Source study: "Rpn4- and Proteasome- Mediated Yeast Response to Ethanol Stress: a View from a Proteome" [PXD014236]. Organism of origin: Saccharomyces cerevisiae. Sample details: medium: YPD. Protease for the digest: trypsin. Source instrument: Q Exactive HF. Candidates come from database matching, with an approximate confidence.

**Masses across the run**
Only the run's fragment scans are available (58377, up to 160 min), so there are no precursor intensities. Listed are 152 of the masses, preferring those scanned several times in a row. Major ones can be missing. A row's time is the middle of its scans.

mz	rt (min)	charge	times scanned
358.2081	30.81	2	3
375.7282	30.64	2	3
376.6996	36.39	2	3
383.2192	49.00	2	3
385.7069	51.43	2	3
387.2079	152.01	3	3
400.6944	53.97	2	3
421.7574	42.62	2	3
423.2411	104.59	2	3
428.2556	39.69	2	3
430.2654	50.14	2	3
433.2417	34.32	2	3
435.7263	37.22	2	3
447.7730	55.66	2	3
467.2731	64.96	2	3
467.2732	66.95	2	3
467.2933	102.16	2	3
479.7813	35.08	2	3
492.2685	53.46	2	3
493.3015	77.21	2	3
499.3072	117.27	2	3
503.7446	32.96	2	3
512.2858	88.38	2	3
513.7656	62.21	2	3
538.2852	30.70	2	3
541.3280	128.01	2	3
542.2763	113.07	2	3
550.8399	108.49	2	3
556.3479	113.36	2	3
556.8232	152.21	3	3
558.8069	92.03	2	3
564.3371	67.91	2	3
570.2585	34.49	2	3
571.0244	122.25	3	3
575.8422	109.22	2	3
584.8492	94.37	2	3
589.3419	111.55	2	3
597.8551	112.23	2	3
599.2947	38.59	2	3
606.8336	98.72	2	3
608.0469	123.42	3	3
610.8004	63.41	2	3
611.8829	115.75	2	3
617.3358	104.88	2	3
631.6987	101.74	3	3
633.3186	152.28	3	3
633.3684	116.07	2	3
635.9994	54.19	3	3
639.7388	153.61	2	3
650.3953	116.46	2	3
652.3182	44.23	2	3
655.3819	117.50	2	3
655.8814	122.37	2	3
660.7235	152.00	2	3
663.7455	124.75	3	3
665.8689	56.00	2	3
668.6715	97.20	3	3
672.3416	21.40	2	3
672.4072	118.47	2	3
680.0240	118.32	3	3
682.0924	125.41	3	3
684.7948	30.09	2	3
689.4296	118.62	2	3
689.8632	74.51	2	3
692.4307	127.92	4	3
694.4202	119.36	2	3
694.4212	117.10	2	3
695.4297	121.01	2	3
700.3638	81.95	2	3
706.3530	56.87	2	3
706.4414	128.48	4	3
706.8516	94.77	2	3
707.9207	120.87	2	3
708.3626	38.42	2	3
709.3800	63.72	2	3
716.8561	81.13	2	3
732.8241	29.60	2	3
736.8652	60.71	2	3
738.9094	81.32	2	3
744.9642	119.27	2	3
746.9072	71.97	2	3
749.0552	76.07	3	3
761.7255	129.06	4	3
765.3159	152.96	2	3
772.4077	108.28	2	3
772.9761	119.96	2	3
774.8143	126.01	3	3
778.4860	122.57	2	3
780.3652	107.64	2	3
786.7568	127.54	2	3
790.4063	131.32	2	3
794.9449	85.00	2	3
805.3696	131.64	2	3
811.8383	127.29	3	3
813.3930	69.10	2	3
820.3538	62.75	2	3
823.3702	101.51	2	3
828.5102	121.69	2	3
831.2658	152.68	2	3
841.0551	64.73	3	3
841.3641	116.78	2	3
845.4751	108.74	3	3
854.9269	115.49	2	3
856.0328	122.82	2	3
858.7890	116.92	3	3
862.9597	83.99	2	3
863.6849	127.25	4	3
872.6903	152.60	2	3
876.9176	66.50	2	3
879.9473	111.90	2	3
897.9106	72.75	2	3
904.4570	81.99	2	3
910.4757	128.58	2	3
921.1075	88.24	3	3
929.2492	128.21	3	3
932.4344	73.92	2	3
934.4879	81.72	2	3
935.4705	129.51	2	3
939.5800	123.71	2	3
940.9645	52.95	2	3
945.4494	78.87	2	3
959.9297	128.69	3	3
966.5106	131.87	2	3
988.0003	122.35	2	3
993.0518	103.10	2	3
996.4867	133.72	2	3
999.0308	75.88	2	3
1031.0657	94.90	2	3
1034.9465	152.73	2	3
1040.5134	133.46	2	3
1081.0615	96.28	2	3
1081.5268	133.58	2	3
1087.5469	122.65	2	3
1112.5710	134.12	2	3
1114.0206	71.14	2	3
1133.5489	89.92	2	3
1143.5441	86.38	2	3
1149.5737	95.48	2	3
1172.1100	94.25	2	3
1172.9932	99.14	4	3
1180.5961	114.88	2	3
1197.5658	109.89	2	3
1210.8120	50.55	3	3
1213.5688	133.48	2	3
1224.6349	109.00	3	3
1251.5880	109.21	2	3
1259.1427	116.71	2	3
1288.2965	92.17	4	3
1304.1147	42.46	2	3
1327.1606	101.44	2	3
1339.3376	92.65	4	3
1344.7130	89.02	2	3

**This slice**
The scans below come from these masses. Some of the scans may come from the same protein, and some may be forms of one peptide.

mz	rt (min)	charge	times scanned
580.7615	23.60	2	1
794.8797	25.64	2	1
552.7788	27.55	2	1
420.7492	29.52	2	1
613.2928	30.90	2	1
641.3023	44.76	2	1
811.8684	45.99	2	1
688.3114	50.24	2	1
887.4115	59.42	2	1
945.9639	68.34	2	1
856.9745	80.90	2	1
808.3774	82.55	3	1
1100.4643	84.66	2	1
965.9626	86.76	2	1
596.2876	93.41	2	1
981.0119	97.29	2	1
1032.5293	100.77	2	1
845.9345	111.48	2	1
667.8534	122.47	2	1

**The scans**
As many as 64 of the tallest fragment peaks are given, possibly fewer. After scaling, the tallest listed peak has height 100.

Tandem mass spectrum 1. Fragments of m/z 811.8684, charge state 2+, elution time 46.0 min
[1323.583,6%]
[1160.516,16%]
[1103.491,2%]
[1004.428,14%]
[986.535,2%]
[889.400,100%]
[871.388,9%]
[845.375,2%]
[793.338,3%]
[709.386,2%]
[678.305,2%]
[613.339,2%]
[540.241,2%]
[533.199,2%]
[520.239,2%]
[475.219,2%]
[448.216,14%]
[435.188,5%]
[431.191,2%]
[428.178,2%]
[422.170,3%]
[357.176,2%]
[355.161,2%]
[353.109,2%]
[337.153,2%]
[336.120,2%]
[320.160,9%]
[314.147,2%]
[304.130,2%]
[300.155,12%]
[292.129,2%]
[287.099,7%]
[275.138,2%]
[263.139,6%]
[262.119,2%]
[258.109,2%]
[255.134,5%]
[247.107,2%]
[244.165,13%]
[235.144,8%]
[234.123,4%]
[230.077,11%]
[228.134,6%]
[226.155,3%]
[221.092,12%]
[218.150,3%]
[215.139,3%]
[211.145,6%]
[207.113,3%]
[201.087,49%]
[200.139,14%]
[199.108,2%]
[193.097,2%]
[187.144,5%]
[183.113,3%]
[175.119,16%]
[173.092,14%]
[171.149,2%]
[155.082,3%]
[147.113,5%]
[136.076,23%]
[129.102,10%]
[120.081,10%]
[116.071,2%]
Candidate peptides:
#1 AEVYGVDPTNESGER	0.99
Protein: Chorismate mutase (ARO7, P32178)
Assigned peaks: y8 (889.40) | b2 (201.09) | imm. Y (136.08) | y11 (1160.52) | y1 (175.12) | y9 (1004.43) | y4 (448.22) | a2 (173.09) | internal YG (221.09) | b3 (300.16) | internal VYG (320.16) | y8-H2O (871.39) | internal VY-CO (235.14) | y12 (1323.58) | internal VY (263.14) | internal YGVD (435.19) | y4-NH3 (431.19) | internal YG-CO (193.10) | y10 (1103.49) | b5 (520.24) | internal DPTN (428.18) | internal PT (199.11)

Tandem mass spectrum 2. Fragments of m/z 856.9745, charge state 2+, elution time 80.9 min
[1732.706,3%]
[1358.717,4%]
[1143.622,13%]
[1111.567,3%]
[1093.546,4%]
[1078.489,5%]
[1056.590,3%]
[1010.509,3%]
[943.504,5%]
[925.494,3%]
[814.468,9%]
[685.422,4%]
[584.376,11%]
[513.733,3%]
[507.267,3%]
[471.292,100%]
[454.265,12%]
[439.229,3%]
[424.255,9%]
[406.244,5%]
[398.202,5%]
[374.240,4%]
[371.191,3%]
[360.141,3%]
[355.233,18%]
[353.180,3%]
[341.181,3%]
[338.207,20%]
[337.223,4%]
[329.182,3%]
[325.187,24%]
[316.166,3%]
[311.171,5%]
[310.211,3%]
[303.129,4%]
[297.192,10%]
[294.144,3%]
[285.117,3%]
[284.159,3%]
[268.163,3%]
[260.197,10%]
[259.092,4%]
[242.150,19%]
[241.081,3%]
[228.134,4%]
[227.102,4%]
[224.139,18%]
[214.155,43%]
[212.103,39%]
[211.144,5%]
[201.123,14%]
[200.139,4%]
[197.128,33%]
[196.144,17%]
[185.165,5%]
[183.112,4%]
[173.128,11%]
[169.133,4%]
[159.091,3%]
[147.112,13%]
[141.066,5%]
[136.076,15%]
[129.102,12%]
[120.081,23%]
Candidate peptides:
#1 QLLSQSIEETLPNIK	0.99
Protein: RNA cytidine acetyltransferase (KRE33, P53914)
Assigned peaks: y4 (471.29) | a2 (214.16) | internal PN (212.10) | internal LPN (325.19) | b3-NH3 (338.21) | b2 (242.15) | b3 (355.23) | b2-H2O (224.14) | internal LS (201.12) | y1 (147.11) | y10 (1143.62) | y4-NH3 (454.27) | y1-H2O (129.10) | internal LS-CO (173.13) | y5 (584.38) | y2 (260.20) | b4-H2O (424.26) | y7 (814.47) | y8 (943.50) | internal LP (211.14) | internal LSQ-H2O (311.17) | internal NI (228.13) | internal SQS (303.13) | internal LS-H2O (183.11) | internal NI-CO (200.14) | y6 (685.42) | y3 (374.24) | y12 (1358.72) | b3-H2O (337.22) | internal EE (259.09) | y8-H2O (925.49) | b9-H2O (1010.51) | internal EE-H2O (241.08) | internal SQS-H2O (285.12) | internal LSQ (329.18) | y9 (1056.59) | internal EET (360.14) | b10-H2O (1111.57)

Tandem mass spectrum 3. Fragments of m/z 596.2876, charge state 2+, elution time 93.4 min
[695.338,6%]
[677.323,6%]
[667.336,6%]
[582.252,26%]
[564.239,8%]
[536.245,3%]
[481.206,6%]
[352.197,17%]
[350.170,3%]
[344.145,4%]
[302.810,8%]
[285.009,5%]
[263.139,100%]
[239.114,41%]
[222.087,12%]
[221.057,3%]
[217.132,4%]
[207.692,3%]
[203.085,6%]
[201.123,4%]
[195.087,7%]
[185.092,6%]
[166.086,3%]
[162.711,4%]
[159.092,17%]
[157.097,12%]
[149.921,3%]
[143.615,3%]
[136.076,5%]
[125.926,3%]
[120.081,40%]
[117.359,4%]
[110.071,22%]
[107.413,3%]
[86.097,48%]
Candidate peptides:
#1 THLDDIFSPF	0.99
Protein: RNA cytidine acetyltransferase (KRE33, P53914)
Assigned peaks: y2 (263.14) | imm. L/I (86.10) | b2 (239.11) | imm. F (120.08) | b5 (582.25) | imm. H (110.07) | b3 (352.20) | internal SP-CO (157.10) | b5-H2O (564.24) | internal SP (185.09) | a6 (667.34) | b6 (695.34) | internal HLDD (481.21) | b6-H2O (677.32) | internal LDD (344.15) | y1 (166.09) | y3 (350.17)

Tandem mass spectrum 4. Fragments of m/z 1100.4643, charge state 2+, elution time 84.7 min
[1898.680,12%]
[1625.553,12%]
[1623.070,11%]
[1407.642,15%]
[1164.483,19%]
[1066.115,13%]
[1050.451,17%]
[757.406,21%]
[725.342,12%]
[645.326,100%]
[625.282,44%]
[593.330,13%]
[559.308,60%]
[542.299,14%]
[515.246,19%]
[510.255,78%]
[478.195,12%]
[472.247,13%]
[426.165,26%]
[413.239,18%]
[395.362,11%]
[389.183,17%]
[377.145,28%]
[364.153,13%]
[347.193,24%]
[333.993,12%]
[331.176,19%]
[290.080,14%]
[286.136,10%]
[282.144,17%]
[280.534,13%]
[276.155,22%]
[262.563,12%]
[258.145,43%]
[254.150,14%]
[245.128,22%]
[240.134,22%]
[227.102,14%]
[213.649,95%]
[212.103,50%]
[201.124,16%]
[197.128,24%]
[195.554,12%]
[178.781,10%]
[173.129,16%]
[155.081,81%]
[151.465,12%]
Candidate peptides:
#1 STGPGFSC[+57.0215]EINDFYDYAEK	0.90
Protein: Constitutive acid phosphatase (PHO3, P24031) (or a close relative)
Assigned peaks: y4 (510.26) | internal GPG (212.10) | y5 (625.28) | y2-H2O (258.15) | internal NDF (377.15) | internal DFY (426.17) | y3 (347.19) | y2 (276.16) | y9 (1164.48) | internal PGFS (389.18) | y8 (1050.45) | internal YAE (364.15)

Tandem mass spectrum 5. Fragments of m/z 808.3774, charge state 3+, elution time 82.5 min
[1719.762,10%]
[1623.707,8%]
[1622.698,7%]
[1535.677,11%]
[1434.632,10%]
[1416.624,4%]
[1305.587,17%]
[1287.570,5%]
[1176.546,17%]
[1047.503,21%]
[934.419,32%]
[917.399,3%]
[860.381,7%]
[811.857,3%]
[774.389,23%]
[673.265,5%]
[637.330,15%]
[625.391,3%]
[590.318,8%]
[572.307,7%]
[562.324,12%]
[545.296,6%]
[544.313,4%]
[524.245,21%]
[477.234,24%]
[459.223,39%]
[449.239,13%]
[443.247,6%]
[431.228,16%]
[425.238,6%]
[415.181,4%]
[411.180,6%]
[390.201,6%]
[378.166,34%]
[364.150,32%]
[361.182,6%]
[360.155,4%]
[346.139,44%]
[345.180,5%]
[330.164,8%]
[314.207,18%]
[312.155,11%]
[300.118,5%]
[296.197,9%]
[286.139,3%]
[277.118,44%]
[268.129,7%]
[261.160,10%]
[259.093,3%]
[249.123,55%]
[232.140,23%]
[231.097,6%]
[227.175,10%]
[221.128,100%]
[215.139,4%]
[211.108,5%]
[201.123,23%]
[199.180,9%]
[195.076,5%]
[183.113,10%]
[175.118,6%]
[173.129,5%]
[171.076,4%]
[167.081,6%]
Candidate peptides:
#1 TFEVINPSTEEEIC[+57.0215]HIYEGR	0.99
Protein: Potassium-activated aldehyde dehydrogenase, mitochondrial (ALD4, P46367)
Assigned peaks: a2 (221.13) | b2 (249.12) | internal FE (277.12) | b4-H2O (459.22) | b3 (378.17) | y7 (934.42) | b4 (477.23) | y6 (774.39) | y2 (232.14) | y4 (524.25) | y8 (1047.50) | y9 (1176.55) | y10 (1305.59) | y5 (637.33) | a4 (449.24) | a5 (562.32) | y12 (1535.68) | y11 (1434.63) | y14 (1719.76) | b5 (590.32) | y13 iso1 (1623.71) | internal PST-H2O (268.13) | y14²⁺ (860.38) | b5-H2O (572.31) | y13 (1622.70) | y3 (361.18) | y1 (175.12) | internal TE (231.10) | internal IC[+57.0215]H (411.18) | internal PSTEEE (673.27) | y10-H2O (1287.57) | internal PSTE (415.18) | y11-H2O (1416.62) | b3-H2O (360.16) | internal PST (286.14) | internal EE (259.09) | y15²⁺ (917.40) | y13²⁺ (811.86)

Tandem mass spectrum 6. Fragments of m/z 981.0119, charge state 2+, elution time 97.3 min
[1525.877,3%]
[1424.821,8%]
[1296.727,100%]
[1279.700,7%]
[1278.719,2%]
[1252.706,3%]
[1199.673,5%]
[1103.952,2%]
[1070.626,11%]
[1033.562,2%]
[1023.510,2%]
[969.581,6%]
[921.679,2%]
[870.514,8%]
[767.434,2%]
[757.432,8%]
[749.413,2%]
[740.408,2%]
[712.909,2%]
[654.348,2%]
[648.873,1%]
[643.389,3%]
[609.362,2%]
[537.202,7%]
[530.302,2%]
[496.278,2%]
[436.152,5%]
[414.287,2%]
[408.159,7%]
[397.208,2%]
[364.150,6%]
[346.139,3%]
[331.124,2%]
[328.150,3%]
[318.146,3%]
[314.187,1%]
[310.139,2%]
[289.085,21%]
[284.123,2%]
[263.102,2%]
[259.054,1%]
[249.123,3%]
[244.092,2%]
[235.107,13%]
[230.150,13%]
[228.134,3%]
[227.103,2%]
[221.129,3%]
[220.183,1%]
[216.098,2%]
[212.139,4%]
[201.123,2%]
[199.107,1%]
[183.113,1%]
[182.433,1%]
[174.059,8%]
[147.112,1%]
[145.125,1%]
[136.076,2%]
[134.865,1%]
Candidate peptides:
#1 [+42.0106]-MDFTKPETVLNLQNIR	0.99
Protein: Chorismate mutase (ARO7, P32178)
Assigned peaks: y11 (1296.73) | b2 (289.09) | internal TK (230.15) | internal DF-CO (235.11) | y9 (1070.63) | b1 (174.06) | y12 (1424.82) | y7 (870.51) | y6 (757.43) | a3 (408.16) | b4 (537.20) | y11-NH3 (1279.70) | internal DFT (364.15) | y8 (969.58) | b3 (436.15) | y10 (1199.67) | internal TK-H2O (212.14) | internal LN (228.13) | y13 (1525.88) | internal FT (249.12) | internal PET (328.15) | y5 (643.39) | internal FT-CO (221.13) | internal DFT-H2O (346.14) | y4 (530.30) | internal DF (263.10) | internal PETVLN (654.35) | internal PET-H2O (310.14) | y11-H2O (1278.72) | y6-NH3 (740.41) | internal TV (201.12) | y12²⁺ (712.91) | internal PE (227.10) | internal TV-H2O (183.11) | y11²⁺ (648.87) | internal PE-CO (199.11)

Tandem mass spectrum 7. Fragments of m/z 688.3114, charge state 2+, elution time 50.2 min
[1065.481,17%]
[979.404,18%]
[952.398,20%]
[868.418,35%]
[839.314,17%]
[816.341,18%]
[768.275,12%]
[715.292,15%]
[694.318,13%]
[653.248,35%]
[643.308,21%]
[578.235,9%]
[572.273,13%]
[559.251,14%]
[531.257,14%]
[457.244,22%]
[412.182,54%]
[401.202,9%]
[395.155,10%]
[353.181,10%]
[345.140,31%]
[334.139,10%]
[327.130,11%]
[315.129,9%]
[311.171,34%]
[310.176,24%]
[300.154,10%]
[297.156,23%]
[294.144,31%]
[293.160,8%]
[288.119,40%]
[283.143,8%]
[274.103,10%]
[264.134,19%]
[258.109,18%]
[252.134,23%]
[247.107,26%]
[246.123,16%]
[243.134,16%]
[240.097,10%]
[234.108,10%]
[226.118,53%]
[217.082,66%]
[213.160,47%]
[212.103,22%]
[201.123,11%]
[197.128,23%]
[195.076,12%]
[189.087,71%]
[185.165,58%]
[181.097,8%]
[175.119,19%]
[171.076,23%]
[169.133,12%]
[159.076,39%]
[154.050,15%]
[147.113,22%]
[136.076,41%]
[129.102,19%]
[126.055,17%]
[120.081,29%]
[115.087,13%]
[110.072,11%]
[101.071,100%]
Candidate peptides:
#1 SEQYPQADFYK	0.99
Protein: Thioredoxin-1 (TRX1, P22217)
Assigned peaks: imm. Q (101.07) | a2 (189.09) | b2 (217.08) | internal PQAD (412.18) | imm. Y (136.08) | y7 (868.42) | b3 (345.14) | imm. F (120.08) | y2 (310.18) | internal PQA (297.16) | y1 (147.11) | y3 (457.24) | y5 (643.31) | y1-H2O (129.10) | internal PQADF (559.25) | y4 (572.27) | b3-H2O (327.13) | internal ADF (334.14) | internal QAD (315.13)

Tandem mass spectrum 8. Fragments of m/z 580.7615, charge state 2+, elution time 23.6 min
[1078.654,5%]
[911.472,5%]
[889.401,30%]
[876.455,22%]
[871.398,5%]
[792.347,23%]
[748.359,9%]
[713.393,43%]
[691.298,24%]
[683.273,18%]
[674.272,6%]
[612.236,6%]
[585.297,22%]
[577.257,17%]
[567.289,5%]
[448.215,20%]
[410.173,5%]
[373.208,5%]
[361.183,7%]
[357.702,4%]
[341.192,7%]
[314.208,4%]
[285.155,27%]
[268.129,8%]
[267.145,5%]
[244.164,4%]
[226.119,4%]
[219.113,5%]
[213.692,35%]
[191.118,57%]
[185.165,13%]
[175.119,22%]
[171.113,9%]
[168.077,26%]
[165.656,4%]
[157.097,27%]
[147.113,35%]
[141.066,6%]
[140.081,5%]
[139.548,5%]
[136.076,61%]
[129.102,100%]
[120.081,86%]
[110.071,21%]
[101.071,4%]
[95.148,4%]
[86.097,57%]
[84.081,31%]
Relative to scan 1, this peptide measures about 462.21 Da lighter. The peaks in common include scan 1's y1, y4 and y8.
Candidate peptides:
#1 GVDPTNESGER	0.99
Protein: Chorismate mutase (ARO7, P32178)
Assigned peaks: a2 (129.10) | y8 (889.40) | b2 (157.10) | y6 (691.30) | y7 (792.35) | y1 (175.12) | y4 (448.22) | y5 (577.26) | y3 (361.18) | y6-NH3 (674.27) | y8-H2O (871.40)

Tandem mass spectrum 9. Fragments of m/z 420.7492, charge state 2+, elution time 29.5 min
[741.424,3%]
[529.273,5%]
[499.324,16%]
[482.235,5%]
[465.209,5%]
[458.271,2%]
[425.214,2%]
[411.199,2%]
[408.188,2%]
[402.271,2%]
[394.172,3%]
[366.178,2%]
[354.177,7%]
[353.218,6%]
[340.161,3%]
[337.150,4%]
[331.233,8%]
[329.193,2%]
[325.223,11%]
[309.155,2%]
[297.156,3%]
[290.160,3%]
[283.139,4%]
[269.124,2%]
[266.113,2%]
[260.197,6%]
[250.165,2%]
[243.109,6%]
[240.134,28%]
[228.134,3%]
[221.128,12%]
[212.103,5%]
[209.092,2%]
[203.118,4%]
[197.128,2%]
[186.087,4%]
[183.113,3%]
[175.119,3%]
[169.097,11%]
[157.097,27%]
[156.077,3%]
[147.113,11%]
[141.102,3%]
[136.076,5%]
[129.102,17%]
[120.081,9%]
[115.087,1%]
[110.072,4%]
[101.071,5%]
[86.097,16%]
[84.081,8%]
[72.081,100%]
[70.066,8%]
Candidate peptides:
#1 VGANPAAIK	0.99
Protein: Thioredoxin-1 (TRX1, P22217) (or a close relative)
Assigned peaks: imm. V (72.08) | internal PAA (240.13) | b2 (157.10) | a2 (129.10) | y5 (499.32) | imm. L/I (86.10) | y1 (147.11) | internal PA (169.10) | imm. P (70.07) | y3 (331.23) | imm. K-NH3 (84.08) | internal ANPA (354.18) | y2 (260.20) | internal GAN (243.11) | internal PAAI (353.22) | internal NP (212.10) | internal ANP (283.14) | internal AN (186.09) | b3 (228.13) | internal PA-CO (141.10) | y8 (741.42) | internal GANP (340.16) | y4 (402.27) | y5²⁺ (250.17)

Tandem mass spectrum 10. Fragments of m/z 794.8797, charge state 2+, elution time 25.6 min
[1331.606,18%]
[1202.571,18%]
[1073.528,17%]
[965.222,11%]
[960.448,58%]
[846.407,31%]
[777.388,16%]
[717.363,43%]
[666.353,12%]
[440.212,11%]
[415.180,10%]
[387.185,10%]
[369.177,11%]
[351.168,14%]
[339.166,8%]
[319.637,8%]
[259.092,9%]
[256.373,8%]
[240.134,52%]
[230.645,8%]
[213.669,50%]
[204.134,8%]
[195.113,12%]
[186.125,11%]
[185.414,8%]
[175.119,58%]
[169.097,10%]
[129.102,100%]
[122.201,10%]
Candidate peptides:
#1 EKEELNENSNNIR	0.99
Protein: Spindle pole body component 110 (SPC110, P32380)
Assigned peaks: y1 (175.12) | y8 (960.45) | b2-H2O (240.13) | y6 (717.36) | y7 (846.41) | y10 (1202.57) | y11 (1331.61) | y9 (1073.53) | b3-H2O (369.18) | b3 (387.19) | internal EE (259.09)

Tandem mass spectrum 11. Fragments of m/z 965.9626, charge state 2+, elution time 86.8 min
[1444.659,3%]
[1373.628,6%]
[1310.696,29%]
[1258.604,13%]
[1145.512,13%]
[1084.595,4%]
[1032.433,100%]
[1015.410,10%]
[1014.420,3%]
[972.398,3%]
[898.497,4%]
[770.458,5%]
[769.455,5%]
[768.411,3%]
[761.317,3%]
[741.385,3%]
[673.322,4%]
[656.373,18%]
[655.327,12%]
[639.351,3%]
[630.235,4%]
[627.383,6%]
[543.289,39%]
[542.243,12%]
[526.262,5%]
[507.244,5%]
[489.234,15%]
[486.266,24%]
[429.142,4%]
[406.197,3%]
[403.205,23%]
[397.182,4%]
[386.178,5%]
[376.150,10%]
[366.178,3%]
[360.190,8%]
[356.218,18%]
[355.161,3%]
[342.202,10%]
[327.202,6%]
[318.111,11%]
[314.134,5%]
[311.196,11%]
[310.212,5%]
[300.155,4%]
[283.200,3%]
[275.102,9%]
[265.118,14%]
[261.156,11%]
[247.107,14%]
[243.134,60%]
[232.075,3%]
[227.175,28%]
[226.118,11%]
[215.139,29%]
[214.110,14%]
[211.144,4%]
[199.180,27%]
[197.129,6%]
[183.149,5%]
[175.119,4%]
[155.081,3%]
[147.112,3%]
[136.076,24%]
Candidate peptides:
#1 LLEMADLLPSSENDNNR	0.99
Protein: Transcriptional regulator CRZ1 (CRZ1, P53968)
Assigned peaks: y9 (1032.43) | b2 (227.18) | a2 (199.18) | y3 (403.21) | b3 (356.22) | y10 (1145.51) | y11 (1258.60) | internal MAD (318.11) | internal DLL (342.20) | y9-NH3 (1015.41) | y12 (1373.63) | y3-NH3 (386.18) | y1 (175.12) | internal PSSEND (630.24) | internal ADL (300.16) | b6 (673.32) | y13 (1444.66) | y6 (761.32) | y9-H2O (1014.42)

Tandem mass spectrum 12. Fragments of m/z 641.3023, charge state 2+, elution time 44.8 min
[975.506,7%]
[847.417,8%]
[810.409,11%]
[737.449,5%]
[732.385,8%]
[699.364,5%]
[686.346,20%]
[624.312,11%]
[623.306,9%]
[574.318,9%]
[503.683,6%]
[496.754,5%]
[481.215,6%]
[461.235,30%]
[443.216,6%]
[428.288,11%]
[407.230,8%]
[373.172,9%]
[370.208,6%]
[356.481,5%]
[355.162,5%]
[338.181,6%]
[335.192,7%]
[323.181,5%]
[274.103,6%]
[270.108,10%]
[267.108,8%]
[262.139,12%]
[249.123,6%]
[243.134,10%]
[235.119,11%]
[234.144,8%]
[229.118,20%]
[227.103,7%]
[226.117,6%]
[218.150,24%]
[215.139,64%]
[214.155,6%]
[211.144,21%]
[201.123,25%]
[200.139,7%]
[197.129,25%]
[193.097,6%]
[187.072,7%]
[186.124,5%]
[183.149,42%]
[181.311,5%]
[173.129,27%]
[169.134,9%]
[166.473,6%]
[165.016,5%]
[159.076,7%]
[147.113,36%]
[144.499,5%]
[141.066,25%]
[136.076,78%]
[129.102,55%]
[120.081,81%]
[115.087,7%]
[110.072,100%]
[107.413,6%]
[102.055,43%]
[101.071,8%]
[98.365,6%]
Candidate peptides:
#1 ASEFDSAIAQDK	0.99
Protein: Thioredoxin-1 (TRX1, P22217)
Assigned peaks: imm. F (120.08) | y1-H2O (129.10) | imm. E (102.06) | y1 (147.11) | y4 (461.24) | b2-H2O (141.07) | y2 (262.14) | b3-H2O (270.11) | y3-NH3 (373.17) | y5 (574.32) | y8 (847.42) | imm. Q (101.07) | y7 (732.39) | b2 (159.08) | internal DSA (274.10) | y6²⁺ (323.18)

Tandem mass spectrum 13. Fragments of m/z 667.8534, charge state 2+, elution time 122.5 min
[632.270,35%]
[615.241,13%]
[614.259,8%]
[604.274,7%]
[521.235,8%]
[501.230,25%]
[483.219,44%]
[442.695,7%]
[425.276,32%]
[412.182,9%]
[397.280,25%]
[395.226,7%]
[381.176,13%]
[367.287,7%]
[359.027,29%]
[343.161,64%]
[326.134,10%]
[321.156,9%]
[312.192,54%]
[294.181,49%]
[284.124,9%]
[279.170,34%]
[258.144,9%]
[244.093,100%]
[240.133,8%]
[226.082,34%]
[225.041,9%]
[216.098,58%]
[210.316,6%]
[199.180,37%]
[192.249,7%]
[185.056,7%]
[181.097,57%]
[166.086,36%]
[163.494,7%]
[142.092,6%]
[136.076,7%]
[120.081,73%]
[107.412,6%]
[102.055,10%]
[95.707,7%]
Candidate peptides:
#1 NEVSAMPTLLLF	0.99
Protein: Thioredoxin-1 (TRX1, P22217)
Assigned peaks: b2 (244.09) | imm. F (120.08) | b3 (343.16) | a2 (216.10) | internal PTL (312.19) | internal PTL-H2O (294.18) | b5-H2O (483.22) | y1 (166.09) | b6 (632.27) | b2-H2O (226.08) | y2 (279.17) | internal PTLL (425.28) | b5 (501.23) | b6-NH3 (615.24) | imm. E (102.06) | b3-NH3 (326.13) | b4-H2O (412.18) | internal VSA (258.14) | internal VSA-H2O (240.13) | b6-H2O (614.26) | a6 (604.27)

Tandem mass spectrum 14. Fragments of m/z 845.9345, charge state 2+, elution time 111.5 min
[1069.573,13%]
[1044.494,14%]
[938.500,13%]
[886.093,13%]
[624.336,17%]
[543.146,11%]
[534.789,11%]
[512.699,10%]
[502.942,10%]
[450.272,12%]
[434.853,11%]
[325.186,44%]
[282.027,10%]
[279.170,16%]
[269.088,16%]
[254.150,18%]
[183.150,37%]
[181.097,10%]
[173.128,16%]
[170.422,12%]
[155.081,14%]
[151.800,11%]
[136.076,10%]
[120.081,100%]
Candidate peptides:
#1 LPNGLEYEQPTGLFI	0.65
Protein: Potassium-activated aldehyde dehydrogenase, mitochondrial (ALD4, P46367), if the peptide is right
Assigned peaks: imm. F (120.08) | b3 (325.19) | a2 (183.15) | b6 (624.34) | y2 (279.17) | b9 (1044.49) | imm. Y (136.08)

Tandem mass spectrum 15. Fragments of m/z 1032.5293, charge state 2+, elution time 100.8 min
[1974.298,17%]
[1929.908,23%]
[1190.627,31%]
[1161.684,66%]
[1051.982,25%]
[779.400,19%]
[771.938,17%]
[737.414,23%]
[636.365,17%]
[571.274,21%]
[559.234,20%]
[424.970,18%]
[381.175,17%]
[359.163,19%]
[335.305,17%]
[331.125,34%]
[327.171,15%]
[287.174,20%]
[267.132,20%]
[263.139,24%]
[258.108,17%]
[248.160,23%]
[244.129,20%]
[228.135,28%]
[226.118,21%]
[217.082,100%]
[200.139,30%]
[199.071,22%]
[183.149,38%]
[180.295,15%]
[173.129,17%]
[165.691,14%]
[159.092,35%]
Candidate peptides:
#1 SENIDSEQPITIAASFLTK	0.90
Protein: Uncharacterized protein ANR2 (ANR2, P36090)
Assigned peaks: b2 (217.08) | y11 (1161.68) | b3 (331.13) | y7 (737.41) | y2 (248.16) | b2-H2O (199.07) | b5 (559.23) | y12-H2O²⁺ (636.37)

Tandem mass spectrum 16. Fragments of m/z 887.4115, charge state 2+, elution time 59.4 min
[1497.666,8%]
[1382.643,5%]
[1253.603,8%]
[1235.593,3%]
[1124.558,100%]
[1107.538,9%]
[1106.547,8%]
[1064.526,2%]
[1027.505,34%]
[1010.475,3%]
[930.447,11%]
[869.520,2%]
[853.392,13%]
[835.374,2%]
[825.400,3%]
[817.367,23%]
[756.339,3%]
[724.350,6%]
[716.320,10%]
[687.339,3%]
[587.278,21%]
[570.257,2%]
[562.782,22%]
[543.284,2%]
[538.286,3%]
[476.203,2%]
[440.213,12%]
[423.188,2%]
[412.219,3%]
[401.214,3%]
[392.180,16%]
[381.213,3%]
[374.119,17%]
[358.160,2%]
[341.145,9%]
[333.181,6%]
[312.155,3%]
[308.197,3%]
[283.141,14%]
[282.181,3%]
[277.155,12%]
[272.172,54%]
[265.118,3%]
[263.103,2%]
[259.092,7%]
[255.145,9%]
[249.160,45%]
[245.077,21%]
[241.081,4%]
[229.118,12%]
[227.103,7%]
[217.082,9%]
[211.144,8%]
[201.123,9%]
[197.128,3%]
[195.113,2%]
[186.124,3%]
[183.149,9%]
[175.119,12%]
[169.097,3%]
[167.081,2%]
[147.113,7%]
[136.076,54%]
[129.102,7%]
Candidate peptides: not identified

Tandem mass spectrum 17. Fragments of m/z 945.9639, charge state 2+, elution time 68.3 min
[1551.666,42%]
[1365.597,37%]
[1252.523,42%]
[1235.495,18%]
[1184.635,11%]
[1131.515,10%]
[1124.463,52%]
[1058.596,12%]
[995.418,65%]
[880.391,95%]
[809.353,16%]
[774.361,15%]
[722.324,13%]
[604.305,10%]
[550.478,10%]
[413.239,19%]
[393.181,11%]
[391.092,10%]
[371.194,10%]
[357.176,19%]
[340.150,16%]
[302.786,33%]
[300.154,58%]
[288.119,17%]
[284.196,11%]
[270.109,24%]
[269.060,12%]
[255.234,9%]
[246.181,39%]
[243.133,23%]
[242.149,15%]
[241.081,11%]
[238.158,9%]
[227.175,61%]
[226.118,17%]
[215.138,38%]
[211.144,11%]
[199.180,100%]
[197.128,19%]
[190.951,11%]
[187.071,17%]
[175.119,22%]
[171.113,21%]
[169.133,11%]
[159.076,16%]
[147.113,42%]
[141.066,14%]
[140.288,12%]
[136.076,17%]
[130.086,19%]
Candidate peptides:
#1 LILGELQEDASTNATC[+57.0215]R	0.99
Protein: Uncharacterized protein ANR2 (ANR2, P36090)
Assigned peaks: a2 (199.18) | y8 (880.39) | y9 (995.42) | b2 (227.18) | internal LGE (300.15) | y10 (1124.46) | y14 (1551.67) | y11 (1252.52) | internal EL-CO (215.14) | y12 (1365.60) | internal EL (243.13) | y1 (175.12) | internal LG (171.11) | internal ILGE (413.24) | y11-NH3 (1235.50) | internal GE (187.07) | y7 (809.35) | internal AS (159.08) | internal LQ (242.15) | internal AS-H2O (141.07) | y6 (722.32) | internal ILG (284.20) | internal ELQ (371.19)

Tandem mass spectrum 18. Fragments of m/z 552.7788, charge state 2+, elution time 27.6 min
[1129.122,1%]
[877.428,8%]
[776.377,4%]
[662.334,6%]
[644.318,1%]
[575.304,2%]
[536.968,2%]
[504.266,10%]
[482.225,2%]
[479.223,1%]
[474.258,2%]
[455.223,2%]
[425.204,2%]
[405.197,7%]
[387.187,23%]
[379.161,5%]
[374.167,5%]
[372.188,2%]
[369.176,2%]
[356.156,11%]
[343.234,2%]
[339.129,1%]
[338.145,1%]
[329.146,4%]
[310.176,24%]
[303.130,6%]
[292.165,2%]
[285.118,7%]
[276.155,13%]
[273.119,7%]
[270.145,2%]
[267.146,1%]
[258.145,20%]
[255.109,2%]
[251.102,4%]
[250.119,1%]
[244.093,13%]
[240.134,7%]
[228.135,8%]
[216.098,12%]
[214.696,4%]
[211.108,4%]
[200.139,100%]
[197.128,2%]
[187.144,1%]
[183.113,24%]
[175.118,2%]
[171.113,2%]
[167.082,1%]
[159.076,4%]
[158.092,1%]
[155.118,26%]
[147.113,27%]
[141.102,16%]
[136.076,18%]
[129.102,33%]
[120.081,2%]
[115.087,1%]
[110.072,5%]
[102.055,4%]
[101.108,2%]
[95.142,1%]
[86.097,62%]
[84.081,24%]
Candidate peptides:
#1 NITNSAVEEK	0.99
Protein: Chorismate mutase (ARO7, P32178)
Assigned peaks: a2 (200.14) | imm. L/I (86.10) | y1-H2O (129.10) | y1 (147.11) | imm. K-NH3 (84.08) | y3-H2O (387.19) | y2-H2O (258.15) | y2 (276.16) | internal TN (216.10) | y4 (504.27) | b2 (228.14) | y8 (877.43) | internal TNS-H2O (285.12) | y3 (405.20) | internal NSA (273.12) | internal TNS (303.13) | y6 (662.33) | internal TNSA (374.17) | y7 (776.38) | imm. E (102.06) | internal SA (159.08) | b2-NH3 (211.11) | internal NSA-H2O (255.11) | y5 (575.30) | internal AV (171.11) | imm. K (101.11) | internal NSAV (372.19) | y6-H2O (644.32)

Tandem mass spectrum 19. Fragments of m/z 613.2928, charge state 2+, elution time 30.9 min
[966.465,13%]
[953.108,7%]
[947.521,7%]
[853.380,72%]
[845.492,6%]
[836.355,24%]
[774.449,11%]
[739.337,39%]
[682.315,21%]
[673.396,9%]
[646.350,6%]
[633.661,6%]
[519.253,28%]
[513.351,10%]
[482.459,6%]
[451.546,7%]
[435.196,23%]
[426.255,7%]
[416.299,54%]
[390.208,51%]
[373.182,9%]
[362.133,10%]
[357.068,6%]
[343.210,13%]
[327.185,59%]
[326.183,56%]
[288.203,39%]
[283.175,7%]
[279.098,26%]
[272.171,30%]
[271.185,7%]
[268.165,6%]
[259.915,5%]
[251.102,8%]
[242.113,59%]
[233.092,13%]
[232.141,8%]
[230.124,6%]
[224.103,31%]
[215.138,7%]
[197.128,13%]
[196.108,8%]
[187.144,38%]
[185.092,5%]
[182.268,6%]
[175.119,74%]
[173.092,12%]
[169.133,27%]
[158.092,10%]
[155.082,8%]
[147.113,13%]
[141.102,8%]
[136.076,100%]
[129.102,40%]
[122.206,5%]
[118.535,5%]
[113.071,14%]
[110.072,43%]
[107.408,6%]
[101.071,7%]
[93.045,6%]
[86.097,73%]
Candidate peptides:
#1 ASTINGYEGTGR	0.99
Protein: RNA cytidine acetyltransferase (KRE33, P53914)
Assigned peaks: imm. Y (136.08) | y1 (175.12) | imm. L/I (86.10) | y8 (853.38) | b3-H2O (242.11) | y4 (390.21) | y7 (739.34) | internal TI-CO (187.14) | y5 (519.25) | y8-NH3 (836.36) | y6 (682.32) | internal TI-H2O (197.13) | y9 (966.47) | y1-NH3 (158.09) | y4-NH3 (373.18) | y2 (232.14) | internal TI (215.14)

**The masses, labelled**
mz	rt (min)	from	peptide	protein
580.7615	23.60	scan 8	GVDPTNESGER	ARO7
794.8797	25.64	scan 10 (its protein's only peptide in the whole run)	EKEELNENSNNIR	SPC110 (rests on one peptide)
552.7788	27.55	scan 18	NITNSAVEEK	ARO7
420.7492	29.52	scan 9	VGANPAAIK	TRX1 (or a close relative)
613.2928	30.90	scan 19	ASTINGYEGTGR	KRE33
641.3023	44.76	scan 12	ASEFDSAIAQDK	TRX1
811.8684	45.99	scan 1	AEVYGVDPTNESGER	ARO7
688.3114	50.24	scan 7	SEQYPQADFYK	TRX1
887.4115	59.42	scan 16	not assigned	-
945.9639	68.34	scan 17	LILGELQEDASTNATC[+57.0215]R	ANR2
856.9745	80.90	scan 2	QLLSQSIEETLPNIK	KRE33
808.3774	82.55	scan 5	TFEVINPSTEEEIC[+57.0215]HIYEGR	ALD4
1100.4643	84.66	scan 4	STGPGFSC[+57.0215]EINDFYDYAEK	PHO3 (or a close relative)
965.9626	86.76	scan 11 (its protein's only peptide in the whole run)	LLEMADLLPSSENDNNR	CRZ1 (rests on one peptide)
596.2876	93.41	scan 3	THLDDIFSPF	KRE33
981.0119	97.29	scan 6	[+42.0106]-MDFTKPETVLNLQNIR	ARO7
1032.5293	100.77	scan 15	SENIDSEQPITIAASFLTK	ANR2
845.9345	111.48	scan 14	LPNGLEYEQPTGLFI (uncertain)	ALD4, if the peptide is right
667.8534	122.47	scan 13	NEVSAMPTLLLF	TRX1

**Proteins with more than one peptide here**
- Scans 1, 6, 8 and 18: 4 peptides of Chorismate mutase (ARO7, P32178). These scans cover residues 1-16, 191-200 and 209-223 of its 256 residues.
- Scans 2, 3 and 19: 3 peptides of RNA cytidine acetyltransferase (KRE33, P53914). These scans cover residues 409-420, 828-837 and 926-940 of its 1056 residues.
- Scans 7, 9, 12 and 13: 4 peptides of Thioredoxin-1 (TRX1, P22217). These scans cover residues 8-19, 44-54, 67-78 and 88-96 of its 103 residues. 1 of the peptides could also come from a close relative.
- Scans 15 and 17: 2 peptides of Uncharacterized protein ANR2 (ANR2, P36090). These scans cover residues 362-378 and 459-477 of its 516 residues.